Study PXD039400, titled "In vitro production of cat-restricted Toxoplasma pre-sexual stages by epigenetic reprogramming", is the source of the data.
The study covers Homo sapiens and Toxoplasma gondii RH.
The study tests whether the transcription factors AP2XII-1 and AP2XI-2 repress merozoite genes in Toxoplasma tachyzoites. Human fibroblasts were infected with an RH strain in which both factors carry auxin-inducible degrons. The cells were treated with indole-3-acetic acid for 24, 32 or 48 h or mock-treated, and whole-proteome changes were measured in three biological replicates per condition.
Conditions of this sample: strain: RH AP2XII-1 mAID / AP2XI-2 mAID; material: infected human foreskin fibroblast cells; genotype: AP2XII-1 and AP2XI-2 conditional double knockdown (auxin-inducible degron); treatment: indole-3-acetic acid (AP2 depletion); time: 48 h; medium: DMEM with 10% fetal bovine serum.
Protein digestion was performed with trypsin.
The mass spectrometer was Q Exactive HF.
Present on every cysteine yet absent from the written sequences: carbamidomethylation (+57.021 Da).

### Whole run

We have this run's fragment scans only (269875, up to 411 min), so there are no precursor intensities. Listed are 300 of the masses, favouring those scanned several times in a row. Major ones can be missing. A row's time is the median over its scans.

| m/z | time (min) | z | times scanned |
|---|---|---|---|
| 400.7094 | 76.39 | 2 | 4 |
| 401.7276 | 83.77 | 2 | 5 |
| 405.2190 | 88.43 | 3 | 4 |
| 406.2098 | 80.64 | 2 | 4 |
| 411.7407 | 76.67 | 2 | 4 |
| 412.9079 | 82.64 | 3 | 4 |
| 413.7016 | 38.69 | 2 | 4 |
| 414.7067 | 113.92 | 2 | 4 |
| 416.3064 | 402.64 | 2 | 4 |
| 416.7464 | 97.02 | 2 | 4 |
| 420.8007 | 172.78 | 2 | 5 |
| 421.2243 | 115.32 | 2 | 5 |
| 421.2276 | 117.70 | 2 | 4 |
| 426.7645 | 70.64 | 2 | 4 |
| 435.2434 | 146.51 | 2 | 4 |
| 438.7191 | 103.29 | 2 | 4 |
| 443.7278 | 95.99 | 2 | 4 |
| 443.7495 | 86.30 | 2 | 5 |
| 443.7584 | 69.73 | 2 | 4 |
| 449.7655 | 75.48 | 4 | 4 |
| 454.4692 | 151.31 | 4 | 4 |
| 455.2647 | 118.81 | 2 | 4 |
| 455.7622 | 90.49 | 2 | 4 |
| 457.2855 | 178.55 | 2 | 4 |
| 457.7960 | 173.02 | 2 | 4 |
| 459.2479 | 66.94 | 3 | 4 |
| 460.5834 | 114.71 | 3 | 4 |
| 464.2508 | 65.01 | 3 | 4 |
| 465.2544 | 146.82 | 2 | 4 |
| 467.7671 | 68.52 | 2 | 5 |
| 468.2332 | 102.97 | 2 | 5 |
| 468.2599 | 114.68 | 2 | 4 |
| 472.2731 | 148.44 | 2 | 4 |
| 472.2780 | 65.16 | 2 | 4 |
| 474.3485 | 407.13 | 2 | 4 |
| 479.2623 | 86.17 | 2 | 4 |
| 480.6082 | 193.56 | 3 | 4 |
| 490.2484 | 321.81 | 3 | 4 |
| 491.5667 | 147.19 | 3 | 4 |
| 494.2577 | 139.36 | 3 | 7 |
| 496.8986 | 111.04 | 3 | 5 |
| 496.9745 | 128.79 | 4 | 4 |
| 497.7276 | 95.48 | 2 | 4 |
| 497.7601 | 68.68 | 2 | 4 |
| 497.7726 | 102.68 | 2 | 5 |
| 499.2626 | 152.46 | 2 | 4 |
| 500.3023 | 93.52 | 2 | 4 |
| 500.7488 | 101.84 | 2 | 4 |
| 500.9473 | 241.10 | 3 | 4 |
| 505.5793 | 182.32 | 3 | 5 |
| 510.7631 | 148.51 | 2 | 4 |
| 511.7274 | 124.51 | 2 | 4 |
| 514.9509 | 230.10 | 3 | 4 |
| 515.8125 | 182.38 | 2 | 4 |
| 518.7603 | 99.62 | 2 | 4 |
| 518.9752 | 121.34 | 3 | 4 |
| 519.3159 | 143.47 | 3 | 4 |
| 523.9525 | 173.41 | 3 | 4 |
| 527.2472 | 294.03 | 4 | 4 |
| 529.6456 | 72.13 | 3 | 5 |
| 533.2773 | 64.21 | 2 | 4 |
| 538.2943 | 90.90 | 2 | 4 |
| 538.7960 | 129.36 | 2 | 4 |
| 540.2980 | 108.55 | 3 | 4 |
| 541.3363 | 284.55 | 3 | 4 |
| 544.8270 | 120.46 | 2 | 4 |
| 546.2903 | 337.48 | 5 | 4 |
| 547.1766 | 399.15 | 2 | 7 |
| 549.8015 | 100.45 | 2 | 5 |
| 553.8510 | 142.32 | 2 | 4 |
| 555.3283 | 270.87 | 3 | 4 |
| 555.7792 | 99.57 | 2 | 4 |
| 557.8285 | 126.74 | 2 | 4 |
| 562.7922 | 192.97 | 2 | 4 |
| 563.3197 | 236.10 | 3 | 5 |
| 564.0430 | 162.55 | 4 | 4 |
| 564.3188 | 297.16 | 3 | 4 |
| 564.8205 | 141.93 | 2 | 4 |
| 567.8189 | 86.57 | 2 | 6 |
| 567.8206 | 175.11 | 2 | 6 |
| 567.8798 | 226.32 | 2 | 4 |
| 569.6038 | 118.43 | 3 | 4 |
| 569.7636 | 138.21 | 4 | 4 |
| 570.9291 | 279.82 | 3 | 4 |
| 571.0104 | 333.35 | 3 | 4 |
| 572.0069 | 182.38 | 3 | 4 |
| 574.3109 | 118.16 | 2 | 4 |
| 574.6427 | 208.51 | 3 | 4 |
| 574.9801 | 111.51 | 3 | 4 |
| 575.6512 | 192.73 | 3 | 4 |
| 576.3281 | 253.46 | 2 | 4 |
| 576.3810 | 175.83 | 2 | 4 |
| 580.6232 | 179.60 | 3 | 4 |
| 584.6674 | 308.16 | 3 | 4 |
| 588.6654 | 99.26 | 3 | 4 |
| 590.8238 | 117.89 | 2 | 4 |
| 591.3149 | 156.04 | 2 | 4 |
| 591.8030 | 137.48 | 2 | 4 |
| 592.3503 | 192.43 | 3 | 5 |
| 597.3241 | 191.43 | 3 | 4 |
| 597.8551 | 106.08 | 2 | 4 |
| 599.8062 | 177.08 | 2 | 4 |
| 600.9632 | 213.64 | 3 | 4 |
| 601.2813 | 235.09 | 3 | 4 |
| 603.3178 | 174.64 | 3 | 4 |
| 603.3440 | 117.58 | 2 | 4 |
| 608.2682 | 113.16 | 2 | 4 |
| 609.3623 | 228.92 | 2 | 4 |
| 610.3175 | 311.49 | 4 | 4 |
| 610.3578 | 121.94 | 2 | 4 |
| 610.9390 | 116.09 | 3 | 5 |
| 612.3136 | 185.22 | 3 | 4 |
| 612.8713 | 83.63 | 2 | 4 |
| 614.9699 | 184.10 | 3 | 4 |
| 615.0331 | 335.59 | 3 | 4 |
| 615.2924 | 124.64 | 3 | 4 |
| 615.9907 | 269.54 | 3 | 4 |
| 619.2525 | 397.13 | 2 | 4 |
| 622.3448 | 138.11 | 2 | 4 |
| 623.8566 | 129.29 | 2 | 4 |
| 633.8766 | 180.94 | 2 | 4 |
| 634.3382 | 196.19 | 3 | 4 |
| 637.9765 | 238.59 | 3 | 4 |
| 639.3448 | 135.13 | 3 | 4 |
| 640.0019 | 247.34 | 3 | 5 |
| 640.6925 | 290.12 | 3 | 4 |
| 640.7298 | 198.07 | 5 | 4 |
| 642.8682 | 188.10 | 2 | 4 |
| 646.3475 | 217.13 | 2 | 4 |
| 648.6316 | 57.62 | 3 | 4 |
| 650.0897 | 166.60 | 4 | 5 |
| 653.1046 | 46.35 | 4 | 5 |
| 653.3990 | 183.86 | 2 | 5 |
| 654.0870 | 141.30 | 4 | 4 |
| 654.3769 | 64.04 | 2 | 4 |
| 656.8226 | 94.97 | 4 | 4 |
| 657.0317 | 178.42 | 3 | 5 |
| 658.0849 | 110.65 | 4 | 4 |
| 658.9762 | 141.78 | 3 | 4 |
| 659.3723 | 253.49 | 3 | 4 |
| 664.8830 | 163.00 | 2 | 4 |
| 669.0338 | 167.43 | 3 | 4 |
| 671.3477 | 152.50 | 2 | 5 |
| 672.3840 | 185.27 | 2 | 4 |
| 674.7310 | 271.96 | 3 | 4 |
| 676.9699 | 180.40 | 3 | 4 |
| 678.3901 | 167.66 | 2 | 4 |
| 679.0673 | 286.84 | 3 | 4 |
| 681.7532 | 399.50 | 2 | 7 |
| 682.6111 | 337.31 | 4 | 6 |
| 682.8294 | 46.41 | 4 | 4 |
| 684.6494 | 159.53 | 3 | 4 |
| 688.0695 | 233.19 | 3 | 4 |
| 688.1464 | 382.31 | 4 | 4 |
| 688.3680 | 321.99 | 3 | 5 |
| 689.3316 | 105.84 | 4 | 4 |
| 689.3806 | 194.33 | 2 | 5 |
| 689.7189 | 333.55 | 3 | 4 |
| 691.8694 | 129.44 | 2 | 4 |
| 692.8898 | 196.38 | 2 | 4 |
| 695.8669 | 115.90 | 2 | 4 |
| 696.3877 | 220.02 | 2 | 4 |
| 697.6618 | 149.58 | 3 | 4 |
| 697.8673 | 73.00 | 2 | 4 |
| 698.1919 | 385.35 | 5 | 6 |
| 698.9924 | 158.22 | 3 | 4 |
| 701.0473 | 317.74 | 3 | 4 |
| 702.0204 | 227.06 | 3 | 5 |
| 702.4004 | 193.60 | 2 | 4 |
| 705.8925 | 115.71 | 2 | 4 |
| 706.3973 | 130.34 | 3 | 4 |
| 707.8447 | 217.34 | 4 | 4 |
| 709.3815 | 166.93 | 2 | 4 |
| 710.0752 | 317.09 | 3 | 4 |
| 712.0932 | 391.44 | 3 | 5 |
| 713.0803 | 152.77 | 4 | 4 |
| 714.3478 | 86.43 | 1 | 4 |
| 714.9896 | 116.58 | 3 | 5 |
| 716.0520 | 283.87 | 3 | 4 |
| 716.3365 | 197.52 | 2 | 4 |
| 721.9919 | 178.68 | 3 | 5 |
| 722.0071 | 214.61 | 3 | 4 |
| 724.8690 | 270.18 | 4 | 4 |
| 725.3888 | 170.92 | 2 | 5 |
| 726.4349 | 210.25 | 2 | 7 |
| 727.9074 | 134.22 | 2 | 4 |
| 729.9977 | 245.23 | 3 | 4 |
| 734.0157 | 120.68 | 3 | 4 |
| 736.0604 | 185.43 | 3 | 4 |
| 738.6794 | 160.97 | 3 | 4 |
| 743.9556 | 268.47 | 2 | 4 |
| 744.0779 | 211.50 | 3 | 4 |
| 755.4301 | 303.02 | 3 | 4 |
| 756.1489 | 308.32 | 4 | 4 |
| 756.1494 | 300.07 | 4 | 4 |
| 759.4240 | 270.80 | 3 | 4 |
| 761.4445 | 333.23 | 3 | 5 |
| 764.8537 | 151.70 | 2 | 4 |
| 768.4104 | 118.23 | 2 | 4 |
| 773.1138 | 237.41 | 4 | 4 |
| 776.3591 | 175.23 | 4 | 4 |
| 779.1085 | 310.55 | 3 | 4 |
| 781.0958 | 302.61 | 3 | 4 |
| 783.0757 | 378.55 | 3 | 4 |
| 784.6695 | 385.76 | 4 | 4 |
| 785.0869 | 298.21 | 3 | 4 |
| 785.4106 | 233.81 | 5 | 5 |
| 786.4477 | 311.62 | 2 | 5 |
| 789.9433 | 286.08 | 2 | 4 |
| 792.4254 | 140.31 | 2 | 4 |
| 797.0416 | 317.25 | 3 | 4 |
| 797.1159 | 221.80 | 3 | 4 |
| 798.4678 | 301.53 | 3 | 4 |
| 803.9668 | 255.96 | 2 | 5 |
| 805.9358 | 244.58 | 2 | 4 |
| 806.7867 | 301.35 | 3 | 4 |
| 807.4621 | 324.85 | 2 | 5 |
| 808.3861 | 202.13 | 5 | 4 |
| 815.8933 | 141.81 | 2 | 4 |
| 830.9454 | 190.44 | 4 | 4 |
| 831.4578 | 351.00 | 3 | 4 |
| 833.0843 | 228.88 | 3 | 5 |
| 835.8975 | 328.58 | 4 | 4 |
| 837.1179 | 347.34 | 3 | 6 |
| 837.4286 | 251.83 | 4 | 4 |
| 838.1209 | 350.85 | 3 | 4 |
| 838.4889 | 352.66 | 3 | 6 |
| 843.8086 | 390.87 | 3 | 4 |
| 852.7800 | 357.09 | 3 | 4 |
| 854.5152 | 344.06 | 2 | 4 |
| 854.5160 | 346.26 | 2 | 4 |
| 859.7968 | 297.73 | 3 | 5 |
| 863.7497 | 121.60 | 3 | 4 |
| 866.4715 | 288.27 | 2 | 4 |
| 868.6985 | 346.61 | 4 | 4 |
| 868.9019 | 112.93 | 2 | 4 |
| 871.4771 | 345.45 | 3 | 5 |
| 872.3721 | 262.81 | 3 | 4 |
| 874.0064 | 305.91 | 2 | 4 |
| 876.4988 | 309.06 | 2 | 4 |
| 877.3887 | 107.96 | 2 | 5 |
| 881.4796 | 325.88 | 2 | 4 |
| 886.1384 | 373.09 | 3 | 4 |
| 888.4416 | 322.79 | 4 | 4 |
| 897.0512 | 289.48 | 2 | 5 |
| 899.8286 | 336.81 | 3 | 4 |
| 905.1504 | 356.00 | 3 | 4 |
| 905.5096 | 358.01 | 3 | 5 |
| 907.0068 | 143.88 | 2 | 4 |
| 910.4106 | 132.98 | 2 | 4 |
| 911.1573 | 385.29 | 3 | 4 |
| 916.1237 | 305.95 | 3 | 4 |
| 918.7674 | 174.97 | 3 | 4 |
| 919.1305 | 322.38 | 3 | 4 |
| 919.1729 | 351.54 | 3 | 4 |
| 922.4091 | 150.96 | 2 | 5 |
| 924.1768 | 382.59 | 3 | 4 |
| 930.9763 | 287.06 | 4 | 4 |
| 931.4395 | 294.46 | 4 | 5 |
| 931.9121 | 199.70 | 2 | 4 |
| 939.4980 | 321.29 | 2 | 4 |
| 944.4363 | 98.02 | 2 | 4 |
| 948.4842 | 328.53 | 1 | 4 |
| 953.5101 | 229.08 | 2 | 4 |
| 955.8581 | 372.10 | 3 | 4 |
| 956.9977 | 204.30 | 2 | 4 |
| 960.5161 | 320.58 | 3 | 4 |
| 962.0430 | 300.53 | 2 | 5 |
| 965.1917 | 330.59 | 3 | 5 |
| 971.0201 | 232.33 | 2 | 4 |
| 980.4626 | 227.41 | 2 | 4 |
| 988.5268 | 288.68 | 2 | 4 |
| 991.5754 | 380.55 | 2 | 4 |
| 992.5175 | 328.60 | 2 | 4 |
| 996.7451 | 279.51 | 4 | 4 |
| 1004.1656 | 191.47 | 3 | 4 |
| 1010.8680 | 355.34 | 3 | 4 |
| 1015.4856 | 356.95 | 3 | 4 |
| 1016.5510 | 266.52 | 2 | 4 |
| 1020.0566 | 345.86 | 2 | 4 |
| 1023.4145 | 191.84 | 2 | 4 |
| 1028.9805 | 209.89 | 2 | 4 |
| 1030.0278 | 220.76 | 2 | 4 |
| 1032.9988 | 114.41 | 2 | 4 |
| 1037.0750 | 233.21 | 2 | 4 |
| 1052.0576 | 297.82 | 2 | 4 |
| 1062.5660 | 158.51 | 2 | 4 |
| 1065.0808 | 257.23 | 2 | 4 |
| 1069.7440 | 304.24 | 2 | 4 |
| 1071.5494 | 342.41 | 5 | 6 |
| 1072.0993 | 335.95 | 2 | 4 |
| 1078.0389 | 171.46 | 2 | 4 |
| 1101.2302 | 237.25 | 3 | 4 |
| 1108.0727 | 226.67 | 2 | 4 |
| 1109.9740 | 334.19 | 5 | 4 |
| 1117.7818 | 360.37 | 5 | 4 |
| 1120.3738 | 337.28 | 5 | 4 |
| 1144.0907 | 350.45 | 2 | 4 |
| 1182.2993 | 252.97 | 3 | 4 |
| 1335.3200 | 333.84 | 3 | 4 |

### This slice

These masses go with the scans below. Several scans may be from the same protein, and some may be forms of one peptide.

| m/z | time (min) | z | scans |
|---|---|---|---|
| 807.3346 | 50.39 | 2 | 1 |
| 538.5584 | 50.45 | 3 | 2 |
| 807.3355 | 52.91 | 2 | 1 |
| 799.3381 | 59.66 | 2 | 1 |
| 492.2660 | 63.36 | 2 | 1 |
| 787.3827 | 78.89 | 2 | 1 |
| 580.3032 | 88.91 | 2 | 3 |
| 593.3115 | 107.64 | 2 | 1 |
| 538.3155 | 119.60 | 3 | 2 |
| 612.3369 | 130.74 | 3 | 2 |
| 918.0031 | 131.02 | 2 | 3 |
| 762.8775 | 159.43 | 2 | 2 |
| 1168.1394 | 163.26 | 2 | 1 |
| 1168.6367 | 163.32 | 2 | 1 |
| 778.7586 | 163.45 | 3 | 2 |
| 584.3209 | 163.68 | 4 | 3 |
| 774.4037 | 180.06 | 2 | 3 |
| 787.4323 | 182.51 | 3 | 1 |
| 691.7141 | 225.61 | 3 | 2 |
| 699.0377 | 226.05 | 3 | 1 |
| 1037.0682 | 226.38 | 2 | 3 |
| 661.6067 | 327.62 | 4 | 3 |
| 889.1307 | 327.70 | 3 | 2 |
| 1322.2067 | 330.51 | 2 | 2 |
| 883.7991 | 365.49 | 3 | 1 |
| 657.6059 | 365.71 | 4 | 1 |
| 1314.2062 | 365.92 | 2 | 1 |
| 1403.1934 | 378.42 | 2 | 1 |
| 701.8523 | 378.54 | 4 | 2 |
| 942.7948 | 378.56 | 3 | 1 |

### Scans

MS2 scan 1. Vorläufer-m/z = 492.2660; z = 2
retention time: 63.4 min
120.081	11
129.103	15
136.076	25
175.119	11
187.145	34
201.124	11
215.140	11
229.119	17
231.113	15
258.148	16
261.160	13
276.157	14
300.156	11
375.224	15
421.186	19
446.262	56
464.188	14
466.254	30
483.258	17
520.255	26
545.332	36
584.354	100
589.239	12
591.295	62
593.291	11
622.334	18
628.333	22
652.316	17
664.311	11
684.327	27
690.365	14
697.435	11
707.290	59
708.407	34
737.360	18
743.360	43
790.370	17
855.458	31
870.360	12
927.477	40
Peptide call: QFYVAVEK
Assignment confidence: confident, 99%
Source protein: RNA helicase (BN1205_001330, A0A0F7VFL4, Toxoplasma gondii)
Peak annotations:
- 120.081: Imm-F
- 129.103: y1-H2O
- 136.076: Imm-Y
- 258.148: y2-H2O
- 276.157: y2
- 300.156: AVE internal
- 375.224: y3
- 421.186: b3-H2O
- 446.262: y4
- 483.258: parent-H2O^2
- 520.255: b4-H2O
- 545.332: y5
- 591.295: b5-H2O
- 690.365: b6-H2O
- 708.407: y6
- 855.458: y7

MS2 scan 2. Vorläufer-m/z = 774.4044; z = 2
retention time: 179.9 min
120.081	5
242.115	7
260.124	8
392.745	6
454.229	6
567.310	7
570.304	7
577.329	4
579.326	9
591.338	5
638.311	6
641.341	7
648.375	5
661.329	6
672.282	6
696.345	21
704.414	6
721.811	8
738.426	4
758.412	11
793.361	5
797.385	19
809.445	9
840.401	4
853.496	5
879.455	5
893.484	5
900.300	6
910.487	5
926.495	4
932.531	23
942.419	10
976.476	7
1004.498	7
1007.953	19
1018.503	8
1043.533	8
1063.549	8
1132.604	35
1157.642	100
Peptide call: SATMPQDILELTTK
Assignment confidence: fairly confident, 90%
Source protein: RNA helicase (BN1205_001330, A0A0F7VFL4, Toxoplasma gondii)
Peak annotations:
- 242.115: b3-H2O
- 260.124: b3
- 454.229: PQDI internal
- 579.326: y10^2
- 591.338: y5
- 704.414: y6
- 932.531: y8
- 1157.642: y10

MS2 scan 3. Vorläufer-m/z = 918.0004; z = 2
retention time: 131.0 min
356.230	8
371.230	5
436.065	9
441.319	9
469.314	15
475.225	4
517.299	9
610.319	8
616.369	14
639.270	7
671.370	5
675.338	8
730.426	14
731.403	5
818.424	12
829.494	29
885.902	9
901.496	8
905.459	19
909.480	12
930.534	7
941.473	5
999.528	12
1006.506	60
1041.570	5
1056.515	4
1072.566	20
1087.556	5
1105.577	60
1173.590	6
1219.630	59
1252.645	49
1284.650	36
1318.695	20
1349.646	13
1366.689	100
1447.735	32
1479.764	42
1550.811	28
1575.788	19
Peptide call: KGVAINFVTSSDVEQLK
Assignment confidence: confident, 99%
Source protein: RNA helicase (BN1205_001330, A0A0F7VFL4, Toxoplasma gondii)
Peak annotations:
- 356.230: b4
- 371.230: y3-NH3
- 441.319: a5
- 469.314: b5
- 517.299: y4
- 610.319: b12^2
- 616.369: y5
- 675.338: y12-NH3^2
- 730.426: b7
- 731.403: y6
- 818.424: y7
- 829.494: b8
- 905.459: y8
- 909.480: parent-NH3^2
- 930.534: b9
- 1006.506: y9
- 1087.556: y10-H2O
- 1105.577: y10
- 1219.630: b12
- 1252.645: y11
- 1318.695: b13
- 1349.646: y12-NH3
- 1366.689: y12
- 1447.735: b14
- 1479.764: y13
- 1550.811: y14
- 1575.788: b15

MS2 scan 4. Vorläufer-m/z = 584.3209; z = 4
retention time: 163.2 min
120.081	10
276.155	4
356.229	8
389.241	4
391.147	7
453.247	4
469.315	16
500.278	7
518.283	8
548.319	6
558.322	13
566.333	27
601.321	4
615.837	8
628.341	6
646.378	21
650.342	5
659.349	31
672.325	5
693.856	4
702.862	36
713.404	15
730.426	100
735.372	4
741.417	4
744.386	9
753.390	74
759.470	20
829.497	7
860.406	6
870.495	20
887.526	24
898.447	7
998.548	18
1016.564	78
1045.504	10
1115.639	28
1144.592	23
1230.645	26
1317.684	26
Relative to scan 3, this peptide measures about 499.27 Da heavier. Shared peaks include that scan's b4, b5, b7 and b8. Shifted by that mass: scan 3's y4 to 1016.564 (y8 here), y5 to 1115.639 (y9 here), y6 to 1230.645 (y10 here), y7 to 1317.684 (y11 here).
Peptide call: KGVAINFVTSSDVEQLKEIEK
Assignment confidence: confident, 99%
Source protein: RNA helicase (BN1205_001330, A0A0F7VFL4, Toxoplasma gondii)
Peak annotations:
- 120.081: Imm-F
- 276.155: y2
- 356.229: b4
- 389.241: y3
- 391.147: TSSD internal
- 469.315: b5
- 500.278: y4-H2O
- 518.283: y4
- 558.322: y9^2
- 566.333: b6-NH3
- 601.321: b12-H2O^2
- 615.837: y10^2
- 646.378: y5
- 650.342: y11-H2O^2
- 659.349: y11^2
- 693.856: y12-H2O^2
- 702.862: y12^2
- 713.404: b7-NH3
- 730.426: b7
- 744.386: y13-H2O^2
- 753.390: y13^2
- 759.470: y6
- 829.497: b8
- 870.495: y7-NH3
- 887.526: y7
- 998.548: y8-H2O
- 1016.564: y8
- 1115.639: y9
- 1230.645: y10
- 1317.684: y11

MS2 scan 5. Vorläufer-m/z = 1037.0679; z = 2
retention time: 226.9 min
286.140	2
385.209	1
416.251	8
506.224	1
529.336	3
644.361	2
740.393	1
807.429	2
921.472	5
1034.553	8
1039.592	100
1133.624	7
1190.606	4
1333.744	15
Peptide call: GIDVQQVSLVINYDLPATK
Assignment confidence: confident, 99%
Source protein: RNA helicase (BN1205_001330, A0A0F7VFL4, Toxoplasma gondii)
Peak annotations:
- 286.140: b3
- 385.209: b4
- 416.251: y4
- 506.224: INYD internal
- 529.336: y5
- 644.361: y6
- 740.393: b7
- 807.429: y7
- 921.472: y8
- 1034.553: y9
- 1039.592: b10
- 1133.624: y10
- 1333.744: y12

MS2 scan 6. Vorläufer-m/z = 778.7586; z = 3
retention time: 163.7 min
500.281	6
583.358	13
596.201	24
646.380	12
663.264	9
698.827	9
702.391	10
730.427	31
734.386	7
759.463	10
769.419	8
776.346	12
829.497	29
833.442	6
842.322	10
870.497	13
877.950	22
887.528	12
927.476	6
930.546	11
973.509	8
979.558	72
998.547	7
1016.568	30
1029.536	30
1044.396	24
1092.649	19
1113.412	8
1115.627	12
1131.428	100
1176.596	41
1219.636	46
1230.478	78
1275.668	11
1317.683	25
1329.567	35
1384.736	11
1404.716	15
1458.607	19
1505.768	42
Same neutral mass as scan 4, in a different charge state. Recurring here: that scan's b7, b8, y5, y6, y7, y8, y9 and y11.
Peptide call: KGVAINFVTSSDVEQLKEIEK
Assignment confidence: confident, 99%
Source protein: RNA helicase (BN1205_001330, A0A0F7VFL4, Toxoplasma gondii)
Peak annotations:
- 500.281: y4-H2O
- 583.358: b6
- 646.380: y5
- 730.427: b7
- 759.463: y6
- 829.497: b8
- 870.497: y7-NH3
- 887.528: y7
- 930.546: b9
- 973.509: b18^2
- 998.547: y8-H2O
- 1016.568: y8
- 1115.627: y9
- 1219.636: b12
- 1317.683: y11
- 1404.716: y12
- 1505.768: y13

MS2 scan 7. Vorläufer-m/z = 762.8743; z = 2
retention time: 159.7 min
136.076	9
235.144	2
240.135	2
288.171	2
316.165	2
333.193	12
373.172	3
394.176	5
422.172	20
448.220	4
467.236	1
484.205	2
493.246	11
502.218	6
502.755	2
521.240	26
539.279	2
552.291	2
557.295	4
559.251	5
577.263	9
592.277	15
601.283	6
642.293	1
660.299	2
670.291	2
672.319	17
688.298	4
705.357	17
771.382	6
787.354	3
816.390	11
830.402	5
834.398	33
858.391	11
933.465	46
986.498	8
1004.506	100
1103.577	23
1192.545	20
Peptide call: [-17.0265]-QFYVAVEKEDWK
Assignment confidence: confident, 99%
Source protein: RNA helicase (BN1205_001330, A0A0F7VFL4, Toxoplasma gondii)
Peak annotations:
- 136.076: Imm-Y
- 316.165: y2-NH3
- 333.193: y2
- 373.172: KED internal
- 394.176: a3
- 422.172: b3
- 448.220: y3
- 467.236: y7^2
- 493.246: a4
- 502.218: EKED internal
- 502.755: y8^2
- 521.240: b4
- 552.291: y9^2
- 559.251: y4-H2O
- 577.263: y4
- 592.277: b5
- 705.357: y5
- 816.390: y6-H2O
- 834.398: y6
- 933.465: y7
- 986.498: y8-H2O
- 1004.506: y8
- 1103.577: y9
- 1192.545: b10

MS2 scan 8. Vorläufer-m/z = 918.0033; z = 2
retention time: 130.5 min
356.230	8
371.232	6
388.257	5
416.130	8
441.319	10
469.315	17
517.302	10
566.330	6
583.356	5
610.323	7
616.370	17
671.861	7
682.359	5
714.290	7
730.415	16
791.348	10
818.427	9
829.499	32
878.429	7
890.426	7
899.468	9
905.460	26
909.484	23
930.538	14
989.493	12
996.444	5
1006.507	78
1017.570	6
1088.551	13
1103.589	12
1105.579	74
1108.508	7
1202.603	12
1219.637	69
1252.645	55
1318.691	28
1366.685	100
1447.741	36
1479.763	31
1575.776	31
The same precursor as scan 3. Recurring here: scan 3's y5, y7, y8, y9, y10, y11, y12 and y13.
Peptide call: KGVAINFVTSSDVEQLK
Assignment confidence: confident, 99%
Source protein: RNA helicase (BN1205_001330, A0A0F7VFL4, Toxoplasma gondii)
Peak annotations:
- 356.230: b4
- 371.232: y3-NH3
- 388.257: y3
- 441.319: a5
- 469.315: b5
- 517.302: y4
- 566.330: b6-NH3
- 583.356: b6
- 610.323: b12^2
- 616.370: y5
- 730.415: b7
- 818.427: y7
- 829.499: b8
- 905.460: y8
- 909.484: parent-NH3^2
- 930.538: b9
- 989.493: y9-NH3
- 1006.507: y9
- 1017.570: b10
- 1088.551: y10-NH3
- 1105.579: y10
- 1202.603: b12-NH3
- 1219.637: b12
- 1252.645: y11
- 1318.691: b13
- 1366.685: y12
- 1447.741: b14
- 1479.763: y13
- 1575.776: b15

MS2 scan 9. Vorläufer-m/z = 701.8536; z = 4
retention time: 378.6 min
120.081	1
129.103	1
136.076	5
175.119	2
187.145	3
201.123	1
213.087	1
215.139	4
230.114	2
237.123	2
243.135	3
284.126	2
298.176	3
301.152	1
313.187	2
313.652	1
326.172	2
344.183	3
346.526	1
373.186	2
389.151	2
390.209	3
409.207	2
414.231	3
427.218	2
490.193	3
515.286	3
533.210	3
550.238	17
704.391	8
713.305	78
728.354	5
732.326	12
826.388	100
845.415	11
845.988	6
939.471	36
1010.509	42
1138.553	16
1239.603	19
Peptide call: LETLCDLYETLTITQAIIYCNTR
Assignment confidence: confident, 99%
Source protein: RNA helicase (BN1205_001330, A0A0F7VFL4, Toxoplasma gondii)
Peak annotations:
- 136.076: Imm-Y
- 175.119: y1
- 215.139: a2
- 230.114: TQ internal
- 243.135: b2
- 301.152: TQA internal
- 313.187: QAI internal
- 326.172: b3-H2O
- 344.183: b3
- 373.186: y3-NH3
- 389.151: LCD internal
- 390.209: y3
- 490.193: TLCD internal
- 533.210: y4-NH3
- 550.238: y4
- 713.305: y5
- 732.326: b6
- 826.388: y6
- 845.415: b7
- 939.471: y7
- 1010.509: y8
- 1138.553: y9
- 1239.603: y10

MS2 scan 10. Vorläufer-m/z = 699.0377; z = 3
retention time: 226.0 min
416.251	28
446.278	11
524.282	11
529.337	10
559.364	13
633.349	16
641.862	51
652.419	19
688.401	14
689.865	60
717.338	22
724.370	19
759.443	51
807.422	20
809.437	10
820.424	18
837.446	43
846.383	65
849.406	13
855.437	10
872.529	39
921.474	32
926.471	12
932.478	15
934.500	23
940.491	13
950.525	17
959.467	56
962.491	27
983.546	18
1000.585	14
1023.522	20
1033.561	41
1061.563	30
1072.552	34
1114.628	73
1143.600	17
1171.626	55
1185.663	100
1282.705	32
Peptide call: GIDVQQVSLVINYDLPATK and a sodium ion in place of a proton (+21.982 Da), position not fixed by the fragments
Assignment confidence: tentative, 40%
Source protein: RNA helicase (BN1205_001330, A0A0F7VFL4, Toxoplasma gondii), if the peptide is right
Peak annotations:
- 416.251: y4
- 529.337: y5
- 807.422: y7
- 849.406: b8
- 921.474: y8
- 934.500: a9
- 962.491: b9
- 1033.561: a10
- 1061.563: b10

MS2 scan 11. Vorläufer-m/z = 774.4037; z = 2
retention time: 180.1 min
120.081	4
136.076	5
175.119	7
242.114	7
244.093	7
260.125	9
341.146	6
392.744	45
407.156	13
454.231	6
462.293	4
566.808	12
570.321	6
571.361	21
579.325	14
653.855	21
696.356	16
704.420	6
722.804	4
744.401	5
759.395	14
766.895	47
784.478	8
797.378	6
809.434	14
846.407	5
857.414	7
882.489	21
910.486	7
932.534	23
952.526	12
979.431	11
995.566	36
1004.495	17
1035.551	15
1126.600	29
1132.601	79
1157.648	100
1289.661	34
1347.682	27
Same precursor as scan 2 and at about the same time. The peaks in common include scan 2's b3, y6, y8, y10 and y10^2.
Peptide call: SATMPQDILELTTK
Assignment confidence: fairly confident, 85%
Source protein: RNA helicase (BN1205_001330, A0A0F7VFL4, Toxoplasma gondii)
Peak annotations:
- 242.114: b3-H2O
- 260.125: b3
- 341.146: PQD internal
- 454.231: PQDI internal
- 462.293: y4
- 570.321: y10-H2O^2
- 579.325: y10^2
- 696.356: PQDILE internal
- 704.420: y6
- 932.534: y8
- 1157.648: y10

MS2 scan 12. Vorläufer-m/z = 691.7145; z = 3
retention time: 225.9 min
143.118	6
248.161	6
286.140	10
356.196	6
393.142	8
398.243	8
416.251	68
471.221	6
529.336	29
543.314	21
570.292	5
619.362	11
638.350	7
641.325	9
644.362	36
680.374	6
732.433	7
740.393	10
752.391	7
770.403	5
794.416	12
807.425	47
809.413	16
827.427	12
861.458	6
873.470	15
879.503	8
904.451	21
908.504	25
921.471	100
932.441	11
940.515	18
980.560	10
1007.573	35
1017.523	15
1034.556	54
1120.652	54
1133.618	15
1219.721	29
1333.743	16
The same neutral mass as scan 5, at another charge. The peaks in common include scan 5's y4, y5, y6, y7, y8, y9, y10 and y12.
Peptide call: GIDVQQVSLVINYDLPATK
Assignment confidence: confident, 99%
Source protein: RNA helicase (BN1205_001330, A0A0F7VFL4, Toxoplasma gondii)
Peak annotations:
- 143.118: a2
- 248.161: y2
- 286.140: b3
- 356.196: VQQ internal
- 393.142: NYD internal
- 398.243: y4-H2O
- 416.251: y4
- 471.221: DVQQ internal
- 529.336: y5
- 641.325: b6
- 644.362: y6
- 740.393: b7
- 807.425: y7
- 809.413: b8-H2O
- 827.427: b8
- 904.451: y8-NH3
- 921.471: y8
- 940.515: b9
- 1017.523: y9-NH3
- 1034.556: y9
- 1133.618: y10
- 1333.743: y12

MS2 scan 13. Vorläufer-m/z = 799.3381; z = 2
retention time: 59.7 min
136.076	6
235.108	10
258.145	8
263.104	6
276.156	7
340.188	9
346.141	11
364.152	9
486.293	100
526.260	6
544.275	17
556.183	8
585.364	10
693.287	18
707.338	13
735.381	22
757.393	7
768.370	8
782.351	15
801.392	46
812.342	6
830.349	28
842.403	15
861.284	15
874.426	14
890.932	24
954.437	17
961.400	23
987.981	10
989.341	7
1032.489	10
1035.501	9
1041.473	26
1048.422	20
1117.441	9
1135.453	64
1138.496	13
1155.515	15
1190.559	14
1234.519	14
Peptide call: DFTVSSMHGDMDQK
Assignment confidence: fairly confident, 95%
Source protein: RNA helicase (BN1205_001330, A0A0F7VFL4, Toxoplasma gondii)
Peak annotations:
- 235.108: a2
- 258.145: y2-NH3
- 263.104: b2
- 346.141: b3-H2O
- 364.152: b3
- 693.287: y6
- 812.342: y7-H2O
- 830.349: y7
- 1048.422: y9
- 1117.441: y10-H2O
- 1135.453: y10
- 1234.519: y11

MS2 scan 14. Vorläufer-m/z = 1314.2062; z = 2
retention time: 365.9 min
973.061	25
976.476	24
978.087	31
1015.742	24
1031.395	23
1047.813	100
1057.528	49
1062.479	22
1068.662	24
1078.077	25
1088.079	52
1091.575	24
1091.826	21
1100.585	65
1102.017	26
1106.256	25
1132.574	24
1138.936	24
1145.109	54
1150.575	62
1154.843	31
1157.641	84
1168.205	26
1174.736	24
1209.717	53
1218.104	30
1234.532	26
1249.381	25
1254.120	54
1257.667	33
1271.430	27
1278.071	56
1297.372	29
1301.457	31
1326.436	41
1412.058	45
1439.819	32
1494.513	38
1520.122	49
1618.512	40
Peptide call: LPPDVQVALFSATMPQDILELTTK
Assignment confidence: tentative, 60%
Source protein: RNA helicase (BN1205_001330, A0A0F7VFL4, Toxoplasma gondii), if the peptide is right
Peak annotations:
- 1157.641: y10
- 1257.667: y23^2

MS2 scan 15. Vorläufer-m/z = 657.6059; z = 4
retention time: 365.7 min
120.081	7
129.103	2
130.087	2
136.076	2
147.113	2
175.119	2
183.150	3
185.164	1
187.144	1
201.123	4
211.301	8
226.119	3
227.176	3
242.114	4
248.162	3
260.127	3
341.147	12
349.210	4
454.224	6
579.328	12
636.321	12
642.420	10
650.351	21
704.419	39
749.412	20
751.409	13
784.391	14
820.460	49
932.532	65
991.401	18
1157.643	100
Relative to scan 2, this peptide measures about 1079.60 Da heavier. Recurring here: that scan's y6, y8, y10 and y10^2.
Peptide call: LPPDVQVALFSATMPQDILELTTK
Assignment confidence: fairly confident, 90%
Source protein: RNA helicase (BN1205_001330, A0A0F7VFL4, Toxoplasma gondii)
Peak annotations:
- 120.081: Imm-F
- 129.103: y1-H2O
- 130.087: y1-NH3
- 147.113: y1
- 183.150: a2
- 226.119: PQ internal
- 227.176: IL internal
- 242.114: SAT-H2O internal
- 248.162: y2
- 260.127: SAT internal
- 341.147: PQD internal
- 349.210: y3
- 579.328: y10^2
- 650.351: b6
- 704.419: y6
- 749.412: b7
- 820.460: b8
- 932.532: y8
- 1157.643: y10

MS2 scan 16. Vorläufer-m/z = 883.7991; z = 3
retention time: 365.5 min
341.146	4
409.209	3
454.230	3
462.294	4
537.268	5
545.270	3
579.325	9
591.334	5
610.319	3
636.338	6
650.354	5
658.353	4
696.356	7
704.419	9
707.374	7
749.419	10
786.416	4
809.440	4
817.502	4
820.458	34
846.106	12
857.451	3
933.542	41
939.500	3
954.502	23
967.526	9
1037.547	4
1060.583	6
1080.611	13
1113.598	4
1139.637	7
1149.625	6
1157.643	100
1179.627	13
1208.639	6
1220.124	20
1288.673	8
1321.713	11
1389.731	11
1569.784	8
Peptide call: no peptide assigned

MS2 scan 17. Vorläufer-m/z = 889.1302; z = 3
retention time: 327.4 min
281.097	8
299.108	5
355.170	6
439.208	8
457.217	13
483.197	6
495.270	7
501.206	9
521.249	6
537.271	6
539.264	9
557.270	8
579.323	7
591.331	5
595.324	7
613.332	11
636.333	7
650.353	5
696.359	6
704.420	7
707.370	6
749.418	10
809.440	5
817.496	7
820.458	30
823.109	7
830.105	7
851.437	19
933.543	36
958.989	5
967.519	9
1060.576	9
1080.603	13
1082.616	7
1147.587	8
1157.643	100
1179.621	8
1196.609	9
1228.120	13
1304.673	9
Peptide call: unidentified

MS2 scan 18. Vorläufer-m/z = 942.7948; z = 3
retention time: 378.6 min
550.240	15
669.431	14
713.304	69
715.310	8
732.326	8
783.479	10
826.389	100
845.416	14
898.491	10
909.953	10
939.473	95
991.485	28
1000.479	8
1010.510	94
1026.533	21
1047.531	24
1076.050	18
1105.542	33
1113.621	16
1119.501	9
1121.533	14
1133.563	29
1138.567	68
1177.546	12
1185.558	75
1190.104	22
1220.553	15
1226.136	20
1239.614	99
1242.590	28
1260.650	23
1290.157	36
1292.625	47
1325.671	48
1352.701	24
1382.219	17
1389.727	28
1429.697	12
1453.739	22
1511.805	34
Against scan 9, the neutral mass is about 21.98 Da heavier. The peaks in common include that scan's b7, y4, y5, y6, y7, y8, y9 and y10.
Peptide call: LETLCDLYETLTITQAIIYCNTR with a sodium ion in place of a proton (+21.982 Da); the site is not settled
Assignment confidence: fairly confident, 90%
Source protein: RNA helicase (BN1205_001330, A0A0F7VFL4, Toxoplasma gondii)
Peak annotations:
- 550.240: y4
- 713.304: y5
- 732.326: b6
- 826.389: y6
- 845.416: b7
- 909.953: y15^2
- 939.473: y7
- 991.485: y16^2
- 1010.510: y8
- 1105.542: y18^2
- 1121.533: y9-NH3
- 1138.567: y9
- 1185.558: y19^2
- 1239.614: y10
- 1292.625: y21^2
- 1352.701: y11
- 1453.739: y12

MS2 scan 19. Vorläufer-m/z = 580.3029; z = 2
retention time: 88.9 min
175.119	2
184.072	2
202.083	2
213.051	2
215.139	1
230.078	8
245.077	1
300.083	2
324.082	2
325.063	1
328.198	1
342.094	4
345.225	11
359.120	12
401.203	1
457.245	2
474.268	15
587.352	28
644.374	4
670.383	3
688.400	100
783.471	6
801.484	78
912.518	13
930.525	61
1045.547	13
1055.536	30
Peptide call: NDELTLEGIR
Assignment confidence: confident, 99%
Source protein: RNA helicase (BN1205_001330, A0A0F7VFL4, Toxoplasma gondii)
Peak annotations:
- 175.119: y1
- 202.083: a2
- 213.051: b2-NH3
- 215.139: LT internal
- 230.078: b2
- 245.077: DE internal
- 328.198: y3-NH3
- 342.094: b3-NH3
- 345.225: y3
- 359.120: b3
- 401.203: TLEG internal
- 457.245: y4-NH3
- 474.268: y4
- 587.352: y5
- 670.383: y6-H2O
- 688.400: y6
- 783.471: y7-H2O
- 801.484: y7
- 912.518: y8-H2O
- 930.525: y8
- 1045.547: y9

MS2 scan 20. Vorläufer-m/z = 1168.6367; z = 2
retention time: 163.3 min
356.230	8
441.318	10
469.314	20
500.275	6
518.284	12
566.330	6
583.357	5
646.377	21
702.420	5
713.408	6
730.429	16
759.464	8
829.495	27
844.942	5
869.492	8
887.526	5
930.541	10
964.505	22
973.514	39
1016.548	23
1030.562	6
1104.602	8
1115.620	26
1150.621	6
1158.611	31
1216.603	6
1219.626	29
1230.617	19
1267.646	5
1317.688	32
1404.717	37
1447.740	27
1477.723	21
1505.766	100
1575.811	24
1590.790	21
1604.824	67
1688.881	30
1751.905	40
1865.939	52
Peptide call: KGVAINFVTSSDVEQLKEIEK as its M+2 isotope
Assignment confidence: confident, 99%
Source protein: RNA helicase (BN1205_001330, A0A0F7VFL4, Toxoplasma gondii)
Peak annotations:
- 356.230: b4
- 441.318: a5
- 469.314: b5
- 500.275: y4-H2O
- 518.284: y4
- 566.330: b6-NH3
- 583.357: b6
- 646.377: y5
- 713.408: b7-NH3
- 730.429: b7
- 759.464: y6
- 829.495: b8
- 844.942: b16^2
- 887.526: y7
- 930.541: b9
- 964.505: b18-H2O^2
- 973.514: b18^2
- 1016.548: y8
- 1104.602: b11
- 1115.620: y9
- 1158.611: parent-H2O^2
- 1219.626: b12
- 1317.688: y11
- 1404.717: y12
- 1447.740: b14
- 1505.766: y13
- 1575.811: b15
- 1604.824: y14
- 1688.881: b16
- 1751.905: y15
- 1865.939: y16

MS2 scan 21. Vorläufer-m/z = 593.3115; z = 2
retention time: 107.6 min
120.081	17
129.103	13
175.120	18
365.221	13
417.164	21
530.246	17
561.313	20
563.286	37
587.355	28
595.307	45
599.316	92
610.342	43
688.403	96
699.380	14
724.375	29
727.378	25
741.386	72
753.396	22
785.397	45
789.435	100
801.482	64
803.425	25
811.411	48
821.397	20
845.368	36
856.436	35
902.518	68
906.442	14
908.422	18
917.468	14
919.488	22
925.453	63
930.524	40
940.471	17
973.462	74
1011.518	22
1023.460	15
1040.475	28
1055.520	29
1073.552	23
Compared with scan 19, this peptide measures about 26.02 Da heavier. The peaks in common include scan 19's y1, y5, y6, y7 and y8.
Peptide call: [+26.0157]-NDELTLEGIR
Assignment confidence: fairly confident, 85%
Source protein: RNA helicase (BN1205_001330, A0A0F7VFL4, Toxoplasma gondii)
Peak annotations:
- 175.120: y1
- 587.355: y5
- 688.403: y6
- 801.482: y7
- 930.524: y8
- 1011.518: b9

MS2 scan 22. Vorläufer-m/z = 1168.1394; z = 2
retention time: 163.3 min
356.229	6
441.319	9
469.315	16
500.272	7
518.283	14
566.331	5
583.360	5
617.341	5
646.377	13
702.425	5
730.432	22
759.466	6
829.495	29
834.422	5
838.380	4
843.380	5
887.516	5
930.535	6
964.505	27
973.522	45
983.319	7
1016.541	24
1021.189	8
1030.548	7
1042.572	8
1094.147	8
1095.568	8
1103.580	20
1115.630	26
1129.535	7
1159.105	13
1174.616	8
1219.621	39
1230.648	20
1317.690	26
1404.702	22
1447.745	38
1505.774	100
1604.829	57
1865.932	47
Peptide call: KGVAINFVTSSDVEQLKEIEK as its M+1 isotope
Assignment confidence: confident, 99%
Source protein: RNA helicase (BN1205_001330, A0A0F7VFL4, Toxoplasma gondii)
Peak annotations:
- 356.229: b4
- 441.319: a5
- 469.315: b5
- 500.272: y4-H2O
- 518.283: y4
- 566.331: b6-NH3
- 583.360: b6
- 646.377: y5
- 702.425: a7
- 730.432: b7
- 759.466: y6
- 829.495: b8
- 887.516: y7
- 930.535: b9
- 964.505: b18-H2O^2
- 973.522: b18^2
- 1016.541: y18-H2O^2
- 1103.580: y20^2
- 1115.630: y9
- 1159.105: parent-NH3^2
- 1219.621: b12
- 1230.648: y10
- 1317.690: y11
- 1404.702: y12
- 1447.745: b14
- 1505.774: y13
- 1604.829: y14
- 1865.932: y16

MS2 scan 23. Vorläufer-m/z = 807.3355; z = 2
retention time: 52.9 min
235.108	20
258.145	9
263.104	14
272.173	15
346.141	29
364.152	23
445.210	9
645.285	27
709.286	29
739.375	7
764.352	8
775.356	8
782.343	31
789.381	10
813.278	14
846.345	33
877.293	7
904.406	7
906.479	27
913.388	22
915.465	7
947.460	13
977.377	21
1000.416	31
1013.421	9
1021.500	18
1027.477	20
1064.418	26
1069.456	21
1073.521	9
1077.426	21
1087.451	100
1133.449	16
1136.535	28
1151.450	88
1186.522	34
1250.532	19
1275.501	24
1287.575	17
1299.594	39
Compared with scan 13, the neutral mass is about 15.99 Da heavier. The peaks in common include scan 13's b2 and b3. Shifted by that mass: scan 13's y6 to 709.286, y7 to 846.345, y9 to 1064.418, y10 to 1151.450.
Peptide call: DFTVSSMHGDM[+15.9949]DQK
Assignment confidence: confident, 99%
Source protein: RNA helicase (BN1205_001330, A0A0F7VFL4, Toxoplasma gondii)
Peak annotations:
- 235.108: a2
- 258.145: y2-NH3
- 263.104: b2
- 346.141: b3-H2O
- 364.152: b3
- 445.210: b4-H2O
- 645.285: y6-CH4SO
- 709.286: y6
- 782.343: y7-CH4SO
- 846.345: y7
- 913.388: y8-CH4SO
- 977.377: y8
- 1000.416: y9-CH4SO
- 1064.418: y9
- 1077.426: b10
- 1087.451: y10-CH4SO
- 1133.449: y10-H2O
- 1151.450: y10
- 1186.522: y11-CH4SO
- 1275.501: b12-CH4SO
- 1287.575: y12-CH4SO

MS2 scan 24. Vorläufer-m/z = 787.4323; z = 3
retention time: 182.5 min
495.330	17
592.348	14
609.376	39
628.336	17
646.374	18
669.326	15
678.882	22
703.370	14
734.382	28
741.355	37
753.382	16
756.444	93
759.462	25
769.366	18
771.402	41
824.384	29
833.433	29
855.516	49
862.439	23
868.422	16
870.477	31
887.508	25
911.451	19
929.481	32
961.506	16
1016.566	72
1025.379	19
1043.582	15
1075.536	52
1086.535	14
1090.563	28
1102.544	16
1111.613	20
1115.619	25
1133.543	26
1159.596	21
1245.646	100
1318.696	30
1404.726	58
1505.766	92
Relative to scan 4, this peptide measures about 26.02 Da heavier. The peaks in common include scan 4's y5, y6, y7, y8, y9 and y13^2. Moved by the same mass: that scan's b5 to 495.330, b7 to 756.444, b8 to 855.516.
Peptide call: [+26.0157]-KGVAINFVTSSDVEQLKEIEK
Assignment confidence: leaning, 70%
Source protein: RNA helicase (BN1205_001330, A0A0F7VFL4, Toxoplasma gondii), if the peptide is right
Peak annotations:
- 495.330: b5
- 592.348: b6-NH3
- 609.376: b6
- 646.374: y5
- 753.382: y13^2
- 756.444: b7
- 759.462: y6
- 855.516: b8
- 870.477: y7-NH3
- 887.508: y7
- 1016.566: y8
- 1043.582: b10
- 1115.619: y9
- 1245.646: b12
- 1404.726: y12
- 1505.766: y13

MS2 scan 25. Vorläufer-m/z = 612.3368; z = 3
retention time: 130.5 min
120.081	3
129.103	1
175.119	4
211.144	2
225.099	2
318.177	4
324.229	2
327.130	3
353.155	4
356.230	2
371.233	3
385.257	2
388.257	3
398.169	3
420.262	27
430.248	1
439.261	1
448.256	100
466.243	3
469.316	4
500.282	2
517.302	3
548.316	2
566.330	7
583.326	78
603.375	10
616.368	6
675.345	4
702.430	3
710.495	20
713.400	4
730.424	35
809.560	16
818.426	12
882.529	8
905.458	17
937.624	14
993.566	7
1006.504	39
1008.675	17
The same neutral mass as scan 3, at another charge. The peaks in common include that scan's b4, b5, b7, y4, y5, y7, y8 and y9.
Peptide call: KGVAINFVTSSDVEQLK
Assignment confidence: confident, 99%
Source protein: RNA helicase (BN1205_001330, A0A0F7VFL4, Toxoplasma gondii)
Peak annotations:
- 120.081: Imm-F
- 129.103: y1-H2O
- 356.230: b4
- 371.233: y3-NH3
- 388.257: y3
- 469.316: b5
- 500.282: b10-H2O^2
- 517.302: y4
- 566.330: b6-NH3
- 616.368: y5
- 702.430: a7
- 713.400: b7-NH3
- 730.424: b7
- 818.426: y7
- 905.458: y8
- 1006.504: y9
Looks chimeric with: QSAGAVVIILPR (2+, m/z 612.38): y1 175.119, y3 385.257, y6 710.495, y7 809.560, y9 937.624

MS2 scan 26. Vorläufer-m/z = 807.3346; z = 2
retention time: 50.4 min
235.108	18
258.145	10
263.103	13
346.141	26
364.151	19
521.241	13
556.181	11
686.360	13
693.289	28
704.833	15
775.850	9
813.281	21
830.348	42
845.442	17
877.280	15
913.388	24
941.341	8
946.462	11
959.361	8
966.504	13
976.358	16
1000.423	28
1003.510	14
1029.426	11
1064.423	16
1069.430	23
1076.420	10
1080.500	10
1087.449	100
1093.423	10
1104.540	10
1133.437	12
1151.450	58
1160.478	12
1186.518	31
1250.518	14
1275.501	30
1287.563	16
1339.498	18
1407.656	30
The same precursor as scan 23, but 3 min earlier. A modification may sit on another residue here, which would move the fragments between the two sites. Shared peaks include that scan's b2, b3, y9 and y10.
Peptide call: DFTVSSM[+15.9949]HGDMDQK
Assignment confidence: confident, 99%
Source protein: RNA helicase (BN1205_001330, A0A0F7VFL4, Toxoplasma gondii)
Peak annotations:
- 235.108: a2
- 258.145: y2-NH3
- 263.103: b2
- 346.141: b3-H2O
- 364.151: b3
- 521.241: y4
- 693.289: y6
- 830.348: y7
- 913.388: y8-CH4SO
- 1000.423: y9-CH4SO
- 1029.426: b10-CH4SO
- 1064.423: y9
- 1087.449: y10-CH4SO
- 1093.423: b10
- 1133.437: y10-H2O
- 1151.450: y10
- 1160.478: b11-CH4SO
- 1186.518: y11-CH4SO
- 1250.518: y11
- 1275.501: b12-CH4SO
- 1287.563: y12-CH4SO
- 1339.498: b12

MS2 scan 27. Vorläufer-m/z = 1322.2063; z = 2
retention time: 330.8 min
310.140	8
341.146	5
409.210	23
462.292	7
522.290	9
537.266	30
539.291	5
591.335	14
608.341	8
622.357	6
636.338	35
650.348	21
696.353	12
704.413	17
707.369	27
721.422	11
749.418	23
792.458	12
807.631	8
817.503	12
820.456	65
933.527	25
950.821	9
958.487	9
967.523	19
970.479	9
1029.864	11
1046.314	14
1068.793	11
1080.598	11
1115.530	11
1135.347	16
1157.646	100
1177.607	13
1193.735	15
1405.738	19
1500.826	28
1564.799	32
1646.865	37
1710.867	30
Against scan 15, the neutral mass is about 16.00 Da heavier. Recurring here: that scan's b6, b7, b8, y6 and y10.
Peptide call: LPPDVQVALFSATM[+15.9949]PQDILELTTK
Assignment confidence: confident, 99%
Source protein: RNA helicase (BN1205_001330, A0A0F7VFL4, Toxoplasma gondii)
Peak annotations:
- 310.140: PPD internal
- 341.146: PQD internal
- 409.210: PPDV internal
- 462.292: y4
- 522.290: b5
- 537.266: PPDVQ internal
- 591.335: y5
- 622.357: a6
- 636.338: PPDVQV internal
- 650.348: b6
- 696.353: PQDILE internal
- 704.413: y6
- 721.422: a7
- 749.418: b7
- 792.458: a8
- 817.503: y7
- 820.456: b8
- 933.527: b9
- 1080.598: b10
- 1157.646: y10
- 1405.738: y12
- 1646.865: y15-CH4SO
- 1710.867: y15

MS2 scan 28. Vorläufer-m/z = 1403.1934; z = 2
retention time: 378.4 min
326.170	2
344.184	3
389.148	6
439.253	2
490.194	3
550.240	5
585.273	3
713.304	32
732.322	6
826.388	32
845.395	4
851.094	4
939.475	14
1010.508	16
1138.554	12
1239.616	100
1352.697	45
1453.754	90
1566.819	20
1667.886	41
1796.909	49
Peptide call: LETLCDLYETLTITQAIIYCNTR as its M+1 isotope
Assignment confidence: confident, 99%
Source protein: RNA helicase (BN1205_001330, A0A0F7VFL4, Toxoplasma gondii)
Peak annotations:
- 326.170: b3-H2O
- 344.184: b3
- 389.148: LCD internal
- 439.253: b4-H2O
- 490.194: TLCD internal
- 550.240: y4
- 713.304: y5
- 732.322: b6
- 826.388: y6
- 845.395: b7
- 939.475: y7
- 1010.508: y8
- 1138.554: y9
- 1239.616: y10
- 1352.697: y11
- 1453.754: y12
- 1566.819: y13
- 1667.886: y14
- 1796.909: y15

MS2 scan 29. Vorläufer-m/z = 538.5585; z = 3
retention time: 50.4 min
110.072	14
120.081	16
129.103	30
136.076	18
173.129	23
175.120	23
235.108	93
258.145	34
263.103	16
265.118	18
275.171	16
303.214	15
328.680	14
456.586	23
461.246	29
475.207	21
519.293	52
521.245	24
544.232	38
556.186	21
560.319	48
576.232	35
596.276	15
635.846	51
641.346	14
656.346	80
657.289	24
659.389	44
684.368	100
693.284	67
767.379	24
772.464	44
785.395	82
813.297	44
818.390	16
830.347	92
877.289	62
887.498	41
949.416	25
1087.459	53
The same neutral mass as scan 26, at another charge and at about the same time. The peaks in common include scan 26's b2, y4, y6 and y7.
Peptide call: DFTVSSM[+15.9949]HGDMDQK
Assignment confidence: fairly confident, 90%
Source protein: RNA helicase (BN1205_001330, A0A0F7VFL4, Toxoplasma gondii)
Peak annotations:
- 110.072: Imm-H
- 120.081: Imm-F
- 129.103: y1-H2O
- 235.108: a2
- 258.145: y2-NH3
- 263.103: b2
- 275.171: y2
- 521.245: y4
- 576.232: y10^2
- 693.284: y6
- 830.347: y7

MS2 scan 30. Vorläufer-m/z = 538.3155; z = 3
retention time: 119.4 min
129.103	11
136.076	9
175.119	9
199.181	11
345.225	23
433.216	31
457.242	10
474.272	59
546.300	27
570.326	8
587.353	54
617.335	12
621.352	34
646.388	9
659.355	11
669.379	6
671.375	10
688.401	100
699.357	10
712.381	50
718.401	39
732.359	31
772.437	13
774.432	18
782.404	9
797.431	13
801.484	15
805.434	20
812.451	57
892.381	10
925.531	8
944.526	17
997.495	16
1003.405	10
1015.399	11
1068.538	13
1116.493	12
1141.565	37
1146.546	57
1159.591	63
Relative to scan 19, this peptide measures about 453.33 Da heavier. The peaks in common include scan 19's y1, y3, y4, y5, y6 and y7. Moved by the same mass: that scan's b3 to 812.451 (b7 here).
Peptide call: ILVKNDELTLEGIR
Assignment confidence: confident, 99%
Source protein: RNA helicase (BN1205_001330, A0A0F7VFL4, Toxoplasma gondii)
Peak annotations:
- 175.119: y1
- 199.181: a2
- 345.225: y3
- 457.242: y4-NH3
- 474.272: y4
- 570.326: y5-NH3
- 587.353: y5
- 671.375: y6-NH3
- 688.401: y6
- 801.484: y7
- 812.451: b7
- 925.531: b8
- 1159.591: y10
Looks chimeric with: KPTWAAGVADALSGNR (3+, m/z 538.62): y4 433.216, y5 546.300, y6 617.335, b7 712.381

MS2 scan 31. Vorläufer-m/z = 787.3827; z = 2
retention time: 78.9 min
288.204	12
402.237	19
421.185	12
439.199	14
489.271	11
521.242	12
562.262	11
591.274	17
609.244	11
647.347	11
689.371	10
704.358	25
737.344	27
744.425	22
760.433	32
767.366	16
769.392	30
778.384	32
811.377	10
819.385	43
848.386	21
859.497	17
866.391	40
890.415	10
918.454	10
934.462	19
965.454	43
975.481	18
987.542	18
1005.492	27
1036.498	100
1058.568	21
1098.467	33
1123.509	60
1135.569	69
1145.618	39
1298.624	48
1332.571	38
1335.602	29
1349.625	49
Peptide call: QFYVAVEKEDW[+31.9898]K
Assignment confidence: doubtful, 35%
Source protein: RNA helicase (BN1205_001330, A0A0F7VFL4, Toxoplasma gondii), if the peptide is right
Peak annotations:
- 421.185: b3-H2O
- 439.199: b3
- 521.242: b4-NH3
- 609.244: y4
- 737.344: y5
- 778.384: parent-H2O^2
- 848.386: y6-H2O
- 866.391: y6
- 965.454: y7
- 1036.498: y8
- 1135.569: y9
- 1298.624: y10

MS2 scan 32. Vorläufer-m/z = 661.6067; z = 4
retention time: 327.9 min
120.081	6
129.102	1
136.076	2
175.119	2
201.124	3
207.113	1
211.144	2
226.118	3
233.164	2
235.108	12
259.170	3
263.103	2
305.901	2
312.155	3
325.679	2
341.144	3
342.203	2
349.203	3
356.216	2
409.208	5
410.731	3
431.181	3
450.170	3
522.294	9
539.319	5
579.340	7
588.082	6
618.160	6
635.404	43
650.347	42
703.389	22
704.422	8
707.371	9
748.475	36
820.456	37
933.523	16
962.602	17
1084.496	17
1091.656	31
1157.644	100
The same neutral mass as scan 27, at another charge, but 3 min earlier. Shared peaks include scan 27's b5, b6, b8, b9, y6 and y10.
Peptide call: LPPDVQVALFSATM[+15.9949]PQDILELTTK
Assignment confidence: fairly confident, 90%
Source protein: RNA helicase (BN1205_001330, A0A0F7VFL4, Toxoplasma gondii)
Peak annotations:
- 120.081: Imm-F
- 129.102: y1-H2O
- 207.113: FS-CO internal
- 211.144: b2
- 226.118: PQ internal
- 235.108: FS internal
- 312.155: PDV internal
- 341.144: PQD internal
- 342.203: DIL internal
- 349.203: y3
- 356.216: ILE internal
- 409.208: PPDV internal
- 522.294: b5
- 650.347: b6
- 704.422: y6
- 820.456: b8
- 933.523: b9
- 1157.644: y10

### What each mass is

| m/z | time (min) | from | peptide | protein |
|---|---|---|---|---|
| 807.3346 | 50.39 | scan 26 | DFTVSSM[+15.9949]HGDMDQK | RNA helicase (A0A0F7VFL4) |
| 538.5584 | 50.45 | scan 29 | DFTVSSM[+15.9949]HGDMDQK | RNA helicase (A0A0F7VFL4) |
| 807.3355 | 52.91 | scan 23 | DFTVSSMHGDM[+15.9949]DQK | RNA helicase (A0A0F7VFL4) |
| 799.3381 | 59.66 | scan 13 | DFTVSSMHGDMDQK | RNA helicase (A0A0F7VFL4) |
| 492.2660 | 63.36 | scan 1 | QFYVAVEK | RNA helicase (A0A0F7VFL4) |
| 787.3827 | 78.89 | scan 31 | QFYVAVEKEDW[+31.9898]K (only a guess) | RNA helicase (A0A0F7VFL4), if the peptide is right |
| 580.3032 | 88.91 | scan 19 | NDELTLEGIR | RNA helicase (A0A0F7VFL4) |
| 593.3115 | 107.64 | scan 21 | [+26.0157]-NDELTLEGIR | RNA helicase (A0A0F7VFL4) |
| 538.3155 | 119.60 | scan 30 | ILVKNDELTLEGIR | RNA helicase (A0A0F7VFL4) |
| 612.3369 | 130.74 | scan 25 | KGVAINFVTSSDVEQLK | RNA helicase (A0A0F7VFL4) |
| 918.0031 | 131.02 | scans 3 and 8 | KGVAINFVTSSDVEQLK | RNA helicase (A0A0F7VFL4) |
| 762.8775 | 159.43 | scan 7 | [-17.0265]-QFYVAVEKEDWK | RNA helicase (A0A0F7VFL4) |
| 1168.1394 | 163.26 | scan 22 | KGVAINFVTSSDVEQLKEIEK as its M+1 isotope | RNA helicase (A0A0F7VFL4) |
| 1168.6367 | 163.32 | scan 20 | KGVAINFVTSSDVEQLKEIEK as its M+2 isotope | RNA helicase (A0A0F7VFL4) |
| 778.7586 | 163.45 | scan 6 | KGVAINFVTSSDVEQLKEIEK | RNA helicase (A0A0F7VFL4) |
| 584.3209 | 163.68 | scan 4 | KGVAINFVTSSDVEQLKEIEK | RNA helicase (A0A0F7VFL4) |
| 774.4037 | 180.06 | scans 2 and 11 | SATMPQDILELTTK | RNA helicase (A0A0F7VFL4) |
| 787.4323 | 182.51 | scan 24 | [+26.0157]-KGVAINFVTSSDVEQLKEIEK (uncertain) | RNA helicase (A0A0F7VFL4), if the peptide is right |
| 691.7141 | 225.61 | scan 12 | GIDVQQVSLVINYDLPATK | RNA helicase (A0A0F7VFL4) |
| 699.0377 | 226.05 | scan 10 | GIDVQQVSLVINYDLPATK with a sodium ion in place of a proton (+21.982 Da); the site is not settled (only a guess) | RNA helicase (A0A0F7VFL4), if the peptide is right |
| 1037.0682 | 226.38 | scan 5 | GIDVQQVSLVINYDLPATK | RNA helicase (A0A0F7VFL4) |
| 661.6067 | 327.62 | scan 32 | LPPDVQVALFSATM[+15.9949]PQDILELTTK | RNA helicase (A0A0F7VFL4) |
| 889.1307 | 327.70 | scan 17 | unassigned | - |
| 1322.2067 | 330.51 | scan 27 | LPPDVQVALFSATM[+15.9949]PQDILELTTK | RNA helicase (A0A0F7VFL4) |
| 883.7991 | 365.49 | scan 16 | unassigned | - |
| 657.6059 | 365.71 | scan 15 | LPPDVQVALFSATMPQDILELTTK | RNA helicase (A0A0F7VFL4) |
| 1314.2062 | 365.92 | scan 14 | LPPDVQVALFSATMPQDILELTTK (uncertain) | RNA helicase (A0A0F7VFL4), if the peptide is right |
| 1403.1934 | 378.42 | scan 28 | LETLCDLYETLTITQAIIYCNTR as its M+1 isotope | RNA helicase (A0A0F7VFL4) |
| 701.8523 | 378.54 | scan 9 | LETLCDLYETLTITQAIIYCNTR | RNA helicase (A0A0F7VFL4) |
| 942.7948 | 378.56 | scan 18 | LETLCDLYETLTITQAIIYCNTR and a sodium ion in place of a proton (+21.982 Da), position not fixed by the fragments | RNA helicase (A0A0F7VFL4) |

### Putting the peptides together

- Scans 1, 2, 3, 4, 5, 6, 7, 8, 9, 11, 12, 13, 15, 18, 19, 20, 21, 22, 23, 25, 26, 27, 28, 29, 30 and 32: 11 peptides of RNA helicase (BN1205_001330, A0A0F7VFL4, Toxoplasma gondii). These scans cover residues 209-232, 240-288, 302-315, 341-359 and 375-395 of its 412 residues. Scans 10, 14, 24 and 31 may belong here too.